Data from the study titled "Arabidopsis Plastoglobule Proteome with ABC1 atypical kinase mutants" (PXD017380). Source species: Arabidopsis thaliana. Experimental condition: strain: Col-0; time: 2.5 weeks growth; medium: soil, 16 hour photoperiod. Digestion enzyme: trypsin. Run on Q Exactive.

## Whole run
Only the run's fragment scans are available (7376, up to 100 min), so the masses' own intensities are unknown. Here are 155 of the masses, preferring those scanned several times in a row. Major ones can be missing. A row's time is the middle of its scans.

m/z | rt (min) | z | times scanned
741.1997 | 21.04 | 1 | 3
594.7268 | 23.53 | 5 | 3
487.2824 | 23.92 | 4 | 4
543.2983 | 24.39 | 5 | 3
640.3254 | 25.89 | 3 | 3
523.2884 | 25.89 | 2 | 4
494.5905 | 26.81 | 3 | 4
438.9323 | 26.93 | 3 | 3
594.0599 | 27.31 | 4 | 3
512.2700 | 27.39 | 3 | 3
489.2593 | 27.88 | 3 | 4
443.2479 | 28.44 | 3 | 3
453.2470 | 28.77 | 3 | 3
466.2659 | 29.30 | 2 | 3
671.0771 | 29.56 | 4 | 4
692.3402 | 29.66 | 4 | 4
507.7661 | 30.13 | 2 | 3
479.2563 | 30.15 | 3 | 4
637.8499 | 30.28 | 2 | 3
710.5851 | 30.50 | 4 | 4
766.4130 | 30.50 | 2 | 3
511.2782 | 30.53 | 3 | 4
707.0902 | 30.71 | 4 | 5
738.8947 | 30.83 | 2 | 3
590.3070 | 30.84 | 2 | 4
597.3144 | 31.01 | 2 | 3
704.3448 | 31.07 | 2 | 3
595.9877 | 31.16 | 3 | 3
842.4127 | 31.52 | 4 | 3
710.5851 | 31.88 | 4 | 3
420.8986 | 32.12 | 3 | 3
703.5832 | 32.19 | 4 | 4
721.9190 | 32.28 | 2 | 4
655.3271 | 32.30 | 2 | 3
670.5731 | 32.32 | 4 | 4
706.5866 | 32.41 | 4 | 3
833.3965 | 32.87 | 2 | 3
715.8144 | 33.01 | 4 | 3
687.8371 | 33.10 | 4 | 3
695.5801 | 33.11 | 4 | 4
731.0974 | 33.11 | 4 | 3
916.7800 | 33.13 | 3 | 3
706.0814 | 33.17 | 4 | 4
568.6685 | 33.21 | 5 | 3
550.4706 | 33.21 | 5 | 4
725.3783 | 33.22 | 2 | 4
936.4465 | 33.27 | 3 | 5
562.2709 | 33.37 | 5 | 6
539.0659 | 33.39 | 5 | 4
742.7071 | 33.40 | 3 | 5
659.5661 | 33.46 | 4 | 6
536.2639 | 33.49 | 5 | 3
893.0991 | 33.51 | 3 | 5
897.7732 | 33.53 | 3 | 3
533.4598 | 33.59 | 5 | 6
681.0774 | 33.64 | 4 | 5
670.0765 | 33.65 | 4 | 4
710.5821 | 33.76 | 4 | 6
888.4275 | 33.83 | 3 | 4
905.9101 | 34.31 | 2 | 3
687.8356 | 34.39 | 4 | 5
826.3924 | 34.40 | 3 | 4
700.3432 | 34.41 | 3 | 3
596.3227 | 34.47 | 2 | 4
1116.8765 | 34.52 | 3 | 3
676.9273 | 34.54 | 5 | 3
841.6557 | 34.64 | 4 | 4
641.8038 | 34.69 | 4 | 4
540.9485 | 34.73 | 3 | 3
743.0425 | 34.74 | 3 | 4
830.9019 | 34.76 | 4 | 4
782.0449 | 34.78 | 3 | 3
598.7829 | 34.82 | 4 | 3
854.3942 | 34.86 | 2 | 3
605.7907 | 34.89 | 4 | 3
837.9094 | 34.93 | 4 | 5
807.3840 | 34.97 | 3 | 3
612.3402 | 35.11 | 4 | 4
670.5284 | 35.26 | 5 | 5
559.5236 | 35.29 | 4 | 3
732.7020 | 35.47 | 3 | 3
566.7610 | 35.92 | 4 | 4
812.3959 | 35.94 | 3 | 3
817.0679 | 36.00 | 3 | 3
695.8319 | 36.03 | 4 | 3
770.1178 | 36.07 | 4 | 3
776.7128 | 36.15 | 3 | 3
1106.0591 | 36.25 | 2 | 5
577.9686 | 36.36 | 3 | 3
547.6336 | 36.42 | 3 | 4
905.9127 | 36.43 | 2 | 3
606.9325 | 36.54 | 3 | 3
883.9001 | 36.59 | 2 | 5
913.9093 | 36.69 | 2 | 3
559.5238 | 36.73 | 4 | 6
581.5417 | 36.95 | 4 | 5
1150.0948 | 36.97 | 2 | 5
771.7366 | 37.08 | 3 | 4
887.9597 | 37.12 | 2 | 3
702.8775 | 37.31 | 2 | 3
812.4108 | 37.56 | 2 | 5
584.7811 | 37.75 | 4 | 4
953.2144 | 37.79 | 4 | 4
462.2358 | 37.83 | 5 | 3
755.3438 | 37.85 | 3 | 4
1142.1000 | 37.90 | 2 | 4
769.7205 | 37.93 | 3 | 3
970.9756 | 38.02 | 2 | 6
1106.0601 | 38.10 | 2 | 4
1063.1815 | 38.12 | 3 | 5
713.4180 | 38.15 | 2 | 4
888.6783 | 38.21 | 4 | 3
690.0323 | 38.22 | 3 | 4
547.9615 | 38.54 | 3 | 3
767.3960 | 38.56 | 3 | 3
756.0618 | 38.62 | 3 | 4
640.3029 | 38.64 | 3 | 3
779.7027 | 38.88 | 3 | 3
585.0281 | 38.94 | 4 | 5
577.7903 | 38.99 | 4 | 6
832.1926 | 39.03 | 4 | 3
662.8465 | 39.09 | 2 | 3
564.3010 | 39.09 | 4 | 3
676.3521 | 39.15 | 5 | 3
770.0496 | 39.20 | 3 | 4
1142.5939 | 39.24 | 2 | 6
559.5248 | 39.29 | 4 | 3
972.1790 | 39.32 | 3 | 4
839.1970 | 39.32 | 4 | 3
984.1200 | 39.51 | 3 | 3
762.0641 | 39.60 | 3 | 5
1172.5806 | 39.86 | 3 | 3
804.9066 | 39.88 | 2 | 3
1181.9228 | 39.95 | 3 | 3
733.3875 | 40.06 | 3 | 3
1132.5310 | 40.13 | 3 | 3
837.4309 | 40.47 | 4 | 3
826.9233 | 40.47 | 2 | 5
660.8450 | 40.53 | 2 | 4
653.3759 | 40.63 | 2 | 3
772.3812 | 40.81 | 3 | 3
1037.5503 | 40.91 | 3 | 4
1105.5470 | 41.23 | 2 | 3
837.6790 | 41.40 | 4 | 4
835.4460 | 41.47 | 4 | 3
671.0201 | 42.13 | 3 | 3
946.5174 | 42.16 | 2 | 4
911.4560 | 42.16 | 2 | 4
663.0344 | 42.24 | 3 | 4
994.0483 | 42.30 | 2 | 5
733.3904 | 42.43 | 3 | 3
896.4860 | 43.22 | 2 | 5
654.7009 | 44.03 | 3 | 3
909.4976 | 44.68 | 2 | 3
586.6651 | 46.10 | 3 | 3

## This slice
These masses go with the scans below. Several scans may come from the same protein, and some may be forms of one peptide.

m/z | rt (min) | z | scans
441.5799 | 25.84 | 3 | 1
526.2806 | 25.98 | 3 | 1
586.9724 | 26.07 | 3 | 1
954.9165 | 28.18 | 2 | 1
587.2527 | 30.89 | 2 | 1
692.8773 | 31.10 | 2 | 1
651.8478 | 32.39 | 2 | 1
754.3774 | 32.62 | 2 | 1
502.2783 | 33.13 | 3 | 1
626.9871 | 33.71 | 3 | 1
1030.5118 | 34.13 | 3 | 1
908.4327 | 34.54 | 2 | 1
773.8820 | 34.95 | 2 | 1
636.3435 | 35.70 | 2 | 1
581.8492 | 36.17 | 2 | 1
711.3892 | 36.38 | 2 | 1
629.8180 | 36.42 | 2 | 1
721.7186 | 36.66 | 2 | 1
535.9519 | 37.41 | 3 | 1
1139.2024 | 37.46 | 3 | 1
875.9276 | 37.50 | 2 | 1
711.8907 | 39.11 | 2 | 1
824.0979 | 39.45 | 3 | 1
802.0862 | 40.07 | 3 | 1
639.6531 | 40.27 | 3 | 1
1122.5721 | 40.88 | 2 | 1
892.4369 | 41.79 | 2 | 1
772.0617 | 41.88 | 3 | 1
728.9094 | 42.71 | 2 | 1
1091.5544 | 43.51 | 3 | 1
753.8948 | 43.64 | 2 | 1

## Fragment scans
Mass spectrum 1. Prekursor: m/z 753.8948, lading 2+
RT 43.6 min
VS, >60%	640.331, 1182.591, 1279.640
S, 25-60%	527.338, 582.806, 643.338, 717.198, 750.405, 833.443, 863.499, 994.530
Peak identities: y6 750.405, y7 863.499, y8 994.530, y10 1182.591, y11 1279.640, y11++ 640.331
Candidates, best first:
* LNPGMMLLVDFEK 90%

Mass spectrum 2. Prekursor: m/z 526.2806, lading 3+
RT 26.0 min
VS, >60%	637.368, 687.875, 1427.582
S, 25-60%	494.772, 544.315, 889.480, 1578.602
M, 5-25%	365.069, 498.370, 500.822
Peak identities: y7 889.480, y8++ 494.772, y9++ 544.315, y12++ 687.875
Candidates, best first:
* TTTDAVVE(+14.02)QSVKER 15%
* TTTDAVVEQSVKE(+14.02)R 15%
* TTTDAVVEQSVK(+14.02)ER 10%

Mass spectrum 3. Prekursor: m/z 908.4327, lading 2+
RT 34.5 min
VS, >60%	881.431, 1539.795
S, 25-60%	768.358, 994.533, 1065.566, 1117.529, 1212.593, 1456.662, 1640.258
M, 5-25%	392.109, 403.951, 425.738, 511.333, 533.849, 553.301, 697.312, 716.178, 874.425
Peak identities: y5 697.312, y6 768.358, y7 881.431, y8 994.533, y9 1065.566, y10 1212.593, y12 1456.662
Candidates, best first:
* VLM(+15.99)DEM(+15.99)AIIATEEYR 99%

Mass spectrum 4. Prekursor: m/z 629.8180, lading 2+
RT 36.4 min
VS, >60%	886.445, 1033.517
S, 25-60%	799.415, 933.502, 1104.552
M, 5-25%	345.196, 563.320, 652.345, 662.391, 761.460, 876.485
Peak identities: y5 652.345, y6 799.415, y7 886.445, y8 1033.517, y9 1104.552
Candidates, best first:
* GPAFSFNYISR 99%
Probable second peptide in the scan: VGGLGDVVTSLSR/2 at m/z 630.36, with y5 563.320, y6 662.391, y7 761.460, y8 876.485, y9 933.502

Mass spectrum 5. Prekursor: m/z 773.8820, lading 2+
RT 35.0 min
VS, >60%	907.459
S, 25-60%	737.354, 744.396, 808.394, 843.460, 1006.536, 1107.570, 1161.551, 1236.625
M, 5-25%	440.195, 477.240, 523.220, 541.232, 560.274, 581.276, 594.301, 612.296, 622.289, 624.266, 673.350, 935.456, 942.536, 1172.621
Peak identities: y4 477.240, y5 624.266, y6 737.354, y7 808.394, y8 907.459, y9 1006.536, y10 1107.570, y11 1236.625, b4 541.232, y5-CH4SO 560.274, y7-CH4SO 744.396, y8-CH4SO 843.460, y9-CH4SO 942.536, y11-CH4SO 1172.621, b4-H2O 523.220, b5-H2O 622.289
Candidates, best first:
* YFETVVALM(+15.99)SDQK 99%

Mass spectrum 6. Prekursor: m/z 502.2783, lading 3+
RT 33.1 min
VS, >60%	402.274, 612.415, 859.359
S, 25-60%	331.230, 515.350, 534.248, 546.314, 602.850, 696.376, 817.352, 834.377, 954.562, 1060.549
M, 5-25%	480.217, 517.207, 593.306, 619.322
Peak identities: y3 331.230, y4 402.274, y5 515.350, y6 612.415, y9 954.562, y10++ 546.314, y11++ 602.850, internal-HLND 480.217
Candidates, best first:
* NGEIHLNDPLAIAK 99%

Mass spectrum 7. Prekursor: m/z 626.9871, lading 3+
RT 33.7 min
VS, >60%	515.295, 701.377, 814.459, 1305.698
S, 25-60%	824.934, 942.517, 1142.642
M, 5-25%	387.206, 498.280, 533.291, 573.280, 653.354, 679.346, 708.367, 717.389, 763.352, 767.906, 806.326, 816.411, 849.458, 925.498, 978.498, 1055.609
Peak identities: y4 515.295, y5 701.377, y6 814.459, y7 942.517, y8 1055.609, y9 1142.642, y10 1305.698, y10++ 653.354, y11++ 717.389, y12++ 767.906, y13++ 824.934, y7-NH3 925.498, y13-NH3++ 816.411, b7-H2O 806.326
Candidates, best first:
* TENTQYSLQLWPDRK 99%

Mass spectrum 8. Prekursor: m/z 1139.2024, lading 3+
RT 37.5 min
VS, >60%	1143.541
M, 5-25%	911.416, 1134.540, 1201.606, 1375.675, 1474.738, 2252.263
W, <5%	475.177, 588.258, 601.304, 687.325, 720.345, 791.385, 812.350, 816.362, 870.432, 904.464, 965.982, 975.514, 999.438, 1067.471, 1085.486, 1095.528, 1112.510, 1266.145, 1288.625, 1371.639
Peak identities: y6 720.345, y7 791.385, y8 904.464, y9 975.514, y11 1201.606, y11++ 601.304, y12 1288.625, y13 1375.675, y14 1474.738, y22++ 1143.541, b4 475.177, b5 588.258, b6 687.325, b7 816.362, y22-H2O++ 1134.540, b9-H2O 999.438, b10-H2O 1112.510
Candidates, best first:
* SEEEIVENSIPPNSATDEVSSPEALASEEVEK 90%

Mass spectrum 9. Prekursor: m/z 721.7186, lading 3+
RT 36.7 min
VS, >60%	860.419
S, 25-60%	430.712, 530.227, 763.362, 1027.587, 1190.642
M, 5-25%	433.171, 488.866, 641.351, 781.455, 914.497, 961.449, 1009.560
Peak identities: y7 763.362, y8 860.419, y8++ 430.712, b9 914.497, b10 1027.587, b11 1190.642, b10-H2O 1009.560, internal-PGYD 433.171, internal-PPGYD 530.227
Candidates, best first:
* KDGVQLTATLYLPPGYDPSK 90%

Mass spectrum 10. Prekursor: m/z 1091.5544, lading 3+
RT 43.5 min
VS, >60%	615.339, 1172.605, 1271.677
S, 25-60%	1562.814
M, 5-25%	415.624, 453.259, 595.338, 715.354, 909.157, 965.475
Peak identities: y5 615.339, y10 1172.605, y11 1271.677, y13 1562.814
Candidates, best first:
* ELVDDLAM(+15.99)QAVANPQVQYVSIEDIPEEIK 60%

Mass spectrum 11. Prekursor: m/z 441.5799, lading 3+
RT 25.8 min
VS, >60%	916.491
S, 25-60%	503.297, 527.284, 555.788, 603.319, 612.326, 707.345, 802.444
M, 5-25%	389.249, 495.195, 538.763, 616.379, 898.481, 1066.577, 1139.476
Peak identities: y3 389.249, y4 503.297, y5 616.379, y7 802.444, y8 916.491, y9++ 527.284, y10++ 555.788, y11++ 612.326, b7 707.345, y8-H2O 898.481, y11-H2O++ 603.319
Candidates, best first:
* VLGHNGEINTLR 99%

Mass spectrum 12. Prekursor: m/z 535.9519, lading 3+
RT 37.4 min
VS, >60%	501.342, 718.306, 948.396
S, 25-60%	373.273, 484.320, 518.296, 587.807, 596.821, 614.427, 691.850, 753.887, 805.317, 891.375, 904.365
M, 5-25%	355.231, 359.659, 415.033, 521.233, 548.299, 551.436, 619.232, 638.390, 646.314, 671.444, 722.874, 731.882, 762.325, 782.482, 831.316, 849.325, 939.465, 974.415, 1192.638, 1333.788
Peak identities: y4 501.342, y5 614.427, y13++ 753.887, b7 762.325, b8 891.375, y4-NH3 484.320, b9-H2O 974.415
Candidates, best first:
* VPEPTVDETIQILK plus an aluminium ion in place of three protons (+23.958 Da), site not determined 40%

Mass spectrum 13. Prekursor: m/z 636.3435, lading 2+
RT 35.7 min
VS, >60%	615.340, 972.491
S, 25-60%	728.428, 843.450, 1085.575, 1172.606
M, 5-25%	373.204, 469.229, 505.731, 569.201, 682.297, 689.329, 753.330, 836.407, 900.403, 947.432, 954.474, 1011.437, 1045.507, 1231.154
Peak identities: y5 615.340, y6 728.428, y7 843.450, y8 972.491, y9 1085.575, y10 1172.606, y8-H2O 954.474, internal-IPEE 469.229
Candidates, best first:
* VSIEDIPEEIK 99%

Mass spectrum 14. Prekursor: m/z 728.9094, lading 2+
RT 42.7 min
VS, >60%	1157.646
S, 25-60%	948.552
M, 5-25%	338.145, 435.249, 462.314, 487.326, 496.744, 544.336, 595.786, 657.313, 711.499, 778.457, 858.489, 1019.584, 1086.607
Peak identities: y5 487.326, y8 858.489, y10 1086.607, y11 1157.646
Candidates, best first:
* LWADLEEIGLAVK 90%

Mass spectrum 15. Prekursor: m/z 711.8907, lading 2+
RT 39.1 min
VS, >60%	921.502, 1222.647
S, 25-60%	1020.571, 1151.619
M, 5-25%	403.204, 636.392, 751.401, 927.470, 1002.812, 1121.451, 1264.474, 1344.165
Peak identities: y6 751.401, y8 921.502, y9 1020.571, y10 1151.619, y11 1222.647, b4 403.204
Candidates, best first:
* TVAMVGLDQFITK 90%

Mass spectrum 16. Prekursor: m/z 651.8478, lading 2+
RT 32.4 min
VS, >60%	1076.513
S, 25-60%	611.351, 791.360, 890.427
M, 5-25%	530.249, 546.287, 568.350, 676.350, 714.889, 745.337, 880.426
Peak identities: y6 676.350, y7 791.360, y8 890.427, y9 1076.513, y9-NH3++ 530.249
Candidates, best first:
* IIWVDTSGQQR 90%

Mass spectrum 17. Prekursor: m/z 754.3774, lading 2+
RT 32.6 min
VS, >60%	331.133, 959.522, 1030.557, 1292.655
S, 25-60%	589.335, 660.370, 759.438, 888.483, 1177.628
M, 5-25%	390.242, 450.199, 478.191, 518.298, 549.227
Peak identities: y4 390.242, y5 518.298, y6 589.335, y7 660.370, y8 759.438, y9 888.483, y10 959.522, y11 1030.557, y12 1177.628, y13 1292.655, b4 478.191, b5 549.227, a4 450.199
Candidates, best first:
* SQDFAAEVAAQTAAK 99%

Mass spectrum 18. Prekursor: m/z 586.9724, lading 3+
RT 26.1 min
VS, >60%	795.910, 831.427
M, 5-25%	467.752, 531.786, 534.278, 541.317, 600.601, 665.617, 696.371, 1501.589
Peak identities: y4 534.278, y14++ 795.910, y15++ 831.427, b10++ 467.752, b11++ 531.786
Candidates, best first:
* PAAEIRPGAAQYC(+57.02)VQK 90%

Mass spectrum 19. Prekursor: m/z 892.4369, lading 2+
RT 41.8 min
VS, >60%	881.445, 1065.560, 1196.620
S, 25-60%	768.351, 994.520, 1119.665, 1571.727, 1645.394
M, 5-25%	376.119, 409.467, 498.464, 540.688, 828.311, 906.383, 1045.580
Compared with scan 3, this peptide measures about 31.99 Da lighter. The peaks in common include that scan's y6, y7, y8 and y9.
Peak identities: y6 768.351, y7 881.445, y8 994.520, y9 1065.560, y10 1196.620, y13 1571.727, internal-MDE 376.119
Candidates, best first:
* VLMDEMAIIATEEYR 90%

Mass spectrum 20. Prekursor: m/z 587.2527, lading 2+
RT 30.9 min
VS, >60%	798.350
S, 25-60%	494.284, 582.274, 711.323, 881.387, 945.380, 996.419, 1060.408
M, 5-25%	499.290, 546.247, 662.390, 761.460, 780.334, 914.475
Peak identities: y4 582.274, y5 711.323, y6 798.350, y7 945.380, y8 1060.408, y6-H2O 780.334, y7-CH4SO 881.387, y8-CH4SO 996.419
Candidates, best first:
* LDM(+15.99)SEFMER 99%

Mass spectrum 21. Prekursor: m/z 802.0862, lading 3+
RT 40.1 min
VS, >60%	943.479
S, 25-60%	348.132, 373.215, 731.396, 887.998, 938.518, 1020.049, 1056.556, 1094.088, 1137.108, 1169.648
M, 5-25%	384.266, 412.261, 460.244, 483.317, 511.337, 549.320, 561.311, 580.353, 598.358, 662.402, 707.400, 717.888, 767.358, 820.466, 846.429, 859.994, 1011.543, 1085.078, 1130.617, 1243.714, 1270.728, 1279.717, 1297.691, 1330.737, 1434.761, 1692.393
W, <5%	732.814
Peak identities: y3 373.215, y4 460.244, y7 731.396, y8 846.429, y9 943.479, y10 1056.556, y11 1169.648, y12 1297.691, y13 1434.761, y13++ 717.888, y17++ 887.998, y18++ 938.518, y19++ 1020.049, y21++ 1137.108, y12-H2O 1279.717, y19-NH3++ 1011.543, y20-NH3++ 1085.078, b3-H2O 348.132
Candidates, best first:
* MSFYTGLGIHQLLPDGTLSPEK 99%

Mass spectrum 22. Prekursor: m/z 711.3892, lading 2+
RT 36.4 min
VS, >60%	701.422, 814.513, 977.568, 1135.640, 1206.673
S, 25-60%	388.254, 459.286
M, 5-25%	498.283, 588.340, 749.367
Peak identities: y4 388.254, y5 459.286, y6 588.340, y7 701.422, y8 814.513, y9 977.568, y11 1135.640, y12 1206.673
Candidates, best first:
* TNAGTYLLEAGLAK 99%

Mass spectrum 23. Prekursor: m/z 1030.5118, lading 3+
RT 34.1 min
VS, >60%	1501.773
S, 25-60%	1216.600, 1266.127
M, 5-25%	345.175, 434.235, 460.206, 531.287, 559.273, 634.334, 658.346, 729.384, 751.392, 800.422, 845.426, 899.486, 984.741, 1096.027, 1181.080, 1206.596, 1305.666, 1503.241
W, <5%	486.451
Peak identities: nothing assigned
Candidates, best first: unidentified

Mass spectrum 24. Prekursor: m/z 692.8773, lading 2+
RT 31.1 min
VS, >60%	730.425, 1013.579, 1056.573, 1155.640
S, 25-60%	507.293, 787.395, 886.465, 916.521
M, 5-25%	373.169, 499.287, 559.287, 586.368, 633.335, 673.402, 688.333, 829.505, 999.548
Peak identities: y5 559.287, y6 688.333, y7 787.395, y8 886.465, y9 999.548, y10 1056.573, y11 1155.640, b5 499.287
Candidates, best first:
* TQVGLVVESAEPR 99%

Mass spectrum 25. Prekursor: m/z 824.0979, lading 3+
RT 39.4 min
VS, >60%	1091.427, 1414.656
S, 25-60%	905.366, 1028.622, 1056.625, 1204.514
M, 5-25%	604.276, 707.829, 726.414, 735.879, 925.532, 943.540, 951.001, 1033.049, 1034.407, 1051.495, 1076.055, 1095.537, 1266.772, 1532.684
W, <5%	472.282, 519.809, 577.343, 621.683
Peak identities: y5 604.276, y8 905.366, y9 1034.407, y10 1091.427, y11 1204.514, y13 1414.656, y13++ 707.829, b9 943.540, b10 1056.625, b11++ 577.343, b12 1266.772, b9-H2O 925.532, b10-H2O++ 519.809
Candidates, best first:
* RFAILSGPTIPIIGEGDEEANDR 90%

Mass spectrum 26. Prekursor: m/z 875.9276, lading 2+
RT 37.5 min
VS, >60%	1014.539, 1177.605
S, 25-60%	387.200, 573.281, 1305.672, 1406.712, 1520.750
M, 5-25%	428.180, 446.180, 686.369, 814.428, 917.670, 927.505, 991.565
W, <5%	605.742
Relative to scan 7, this peptide measures about 128.10 Da lighter. Moved by the same mass: scan 7's y4 to 387.200 (y3 here), y5 to 573.281 (y4 here), y6 to 686.369 (y5 here), y7 to 814.428 (y6 here), y8 to 927.505 (y7 here).
Peak identities: y3 387.200, y4 573.281, y5 686.369, y6 814.428, y7 927.505, y8 1014.539, y9 1177.605, y10 1305.672, y11 1406.712, y12 1520.750, b4 446.180, b4-H2O 428.180
Candidates, best first:
* TENTQYSLQLWPDR 99%

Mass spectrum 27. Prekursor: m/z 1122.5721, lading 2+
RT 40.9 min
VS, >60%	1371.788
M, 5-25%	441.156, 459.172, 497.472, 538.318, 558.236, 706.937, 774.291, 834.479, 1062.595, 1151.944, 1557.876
Peak identities: y8 834.479, y10 1062.595, y13 1371.788, y15 1557.876, b4 459.172, b5 558.236, b4-H2O 441.156
Candidates, best first:
* EDVDVEGEPIVLDPYATVVGK 90%

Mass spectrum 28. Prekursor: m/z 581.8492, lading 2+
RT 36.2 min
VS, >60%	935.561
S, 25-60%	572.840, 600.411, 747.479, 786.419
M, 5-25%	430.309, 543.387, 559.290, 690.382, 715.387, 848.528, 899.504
Peak identities: y4 430.309, y5 543.387, y6 600.411, y7 747.479, y8 848.528, y9 935.561, b7-H2O 715.387, b8-H2O 786.419, b9-H2O 899.504, parent-H2O++ 572.840
Candidates, best first:
* QVSTFGLALVK 99%

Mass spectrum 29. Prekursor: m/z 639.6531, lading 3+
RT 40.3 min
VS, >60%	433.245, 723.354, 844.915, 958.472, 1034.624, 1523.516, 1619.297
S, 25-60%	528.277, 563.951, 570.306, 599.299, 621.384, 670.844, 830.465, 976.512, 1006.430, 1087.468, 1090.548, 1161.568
Peak identities: y4 433.245, y5 570.306, y7 830.465, y9 1090.548, y10 1161.568, y12++ 723.354, y15++ 844.915, b10 1087.468
Candidates, best first:
* DLSGVHFAMEFLHANTK 90%

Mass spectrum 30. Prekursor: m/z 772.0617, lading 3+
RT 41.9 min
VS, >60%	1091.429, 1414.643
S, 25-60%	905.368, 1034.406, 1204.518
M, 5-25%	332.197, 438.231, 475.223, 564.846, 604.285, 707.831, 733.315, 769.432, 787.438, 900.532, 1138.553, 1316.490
Relative to scan 25, this peptide measures about 156.11 Da lighter. Shared peaks include that scan's y8, y9, y10, y11, y13 and y13++. Shifted by that mass: that scan's b9 to 787.438 (b8 here), b10 to 900.532 (b9 here).
Peak identities: y4 475.223, y6 733.315, y8 905.368, y9 1034.406, y10 1091.429, y11 1204.518, y13 1414.643, y13++ 707.831, b3 332.197, b8 787.438, b9 900.532, b8-H2O 769.432
Candidates, best first:
* FAILSGPTIPIIGEGDEEANDR 90%

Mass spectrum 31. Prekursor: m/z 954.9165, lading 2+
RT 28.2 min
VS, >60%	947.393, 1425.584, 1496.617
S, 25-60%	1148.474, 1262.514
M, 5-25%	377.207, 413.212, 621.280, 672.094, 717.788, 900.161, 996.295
Peak identities: y5 621.280, y8 947.393, y10 1148.474, y11 1262.514, y12 1425.584, y13 1496.617, b4 413.212
Candidates, best first:
* NINAAYNSNPNDEDAMR 90%

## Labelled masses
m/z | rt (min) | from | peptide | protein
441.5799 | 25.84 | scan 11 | VLGHNGEINTLR | GLT1
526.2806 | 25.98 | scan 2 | TTTDAVVE(+14.02)QSVKER (only a guess) | NUA, if the peptide is right
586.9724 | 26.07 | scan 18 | PAAEIRPGAAQYC(+57.02)VQK | GLT1
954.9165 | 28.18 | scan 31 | NINAAYNSNPNDEDAMR | HSP90-6
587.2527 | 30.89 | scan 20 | LDM(+15.99)SEFMER | CLPC1 (or a close relative)
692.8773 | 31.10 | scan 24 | TQVGLVVESAEPR | GLT1
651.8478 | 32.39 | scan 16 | IIWVDTSGQQR | hypothetical protein (A0A7G2EWY9)
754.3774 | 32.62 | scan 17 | SQDFAAEVAAQTAAK | PETs
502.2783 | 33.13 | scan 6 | NGEIHLNDPLAIAK | GLT1
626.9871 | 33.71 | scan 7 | TENTQYSLQLWPDRK | GEP
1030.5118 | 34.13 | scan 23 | not assigned | -
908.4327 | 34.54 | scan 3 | VLM(+15.99)DEM(+15.99)AIIATEEYR | PPC2
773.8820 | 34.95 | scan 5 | YFETVVALM(+15.99)SDQK | GEP
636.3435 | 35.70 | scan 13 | VSIEDIPEEIK | PETs
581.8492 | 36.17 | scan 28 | QVSTFGLALVK | PPC2
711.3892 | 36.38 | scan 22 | TNAGTYLLEAGLAK | TSN2
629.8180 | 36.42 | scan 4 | GPAFSFNYISR | ISA2
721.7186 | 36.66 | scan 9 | KDGVQLTATLYLPPGYDPSK | GEP
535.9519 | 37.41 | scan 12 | VPEPTVDETIQILK, carrying an aluminium ion in place of three protons (+23.958 Da) at an undetermined site (only a guess) | CLPC1, if the peptide is right
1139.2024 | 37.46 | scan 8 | SEEEIVENSIPPNSATDEVSSPEALASEEVEK | PETs
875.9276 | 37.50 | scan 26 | TENTQYSLQLWPDR | GEP
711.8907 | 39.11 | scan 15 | TVAMVGLDQFITK | LOS1
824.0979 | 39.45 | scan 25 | RFAILSGPTIPIIGEGDEEANDR | GEP
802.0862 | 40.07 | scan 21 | MSFYTGLGIHQLLPDGTLSPEK | GEP
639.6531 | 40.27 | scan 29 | DLSGVHFAMEFLHANTK | GLT1
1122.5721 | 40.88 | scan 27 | EDVDVEGEPIVLDPYATVVGK | ISA2
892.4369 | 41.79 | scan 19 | VLMDEMAIIATEEYR | PPC2
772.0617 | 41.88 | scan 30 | FAILSGPTIPIIGEGDEEANDR | GEP
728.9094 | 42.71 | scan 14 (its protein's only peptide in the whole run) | LWADLEEIGLAVK | EMB2247 (rests on one peptide)
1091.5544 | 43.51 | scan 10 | ELVDDLAM(+15.99)QAVANPQVQYVSIEDIPEEIK (uncertain) | PETs, if the peptide is right
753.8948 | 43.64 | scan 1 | LNPGMMLLVDFEK | GLT1

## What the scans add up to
- Scans 1, 6, 11, 18, 24 and 29: 6 peptides of Glutamate synthase 1 [NADH], chloroplastic (GLT1, Q9LV03). These scans cover residues 349-360, 510-522, 783-795, 943-956, 1354-1369 and 1955-1971 of its 2208 residues.
- Scans 3, 19 and 28: 2 peptides of Phosphoenolpyruvate carboxylase 2 (PPC2, Q5GM68). These scans cover residues 435-445 and 708-722 of its 963 residues.
- Scans 4 and 27: 2 peptides of Isoamylase 2, chloroplastic (ISA2, Q8L735). These scans cover residues 313-333 and 627-637 of its 882 residues.
- Scans 5, 7, 9, 21, 25, 26 and 30: 7 peptides of Probable glutamyl endopeptidase, chloroplastic (GEP, Q8VZF3). These scans cover residues 174-195, 588-600, 619-633, 660-679 and 725-747 of its 960 residues.
- Scans 8, 13 and 17: 3 peptides of Polyprotein of EF-Ts, chloroplastic (PETs, Q9SZD6). These scans cover residues 449-480, 719-733 and 863-873 of its 953 residues. Scan 10 may belong here too.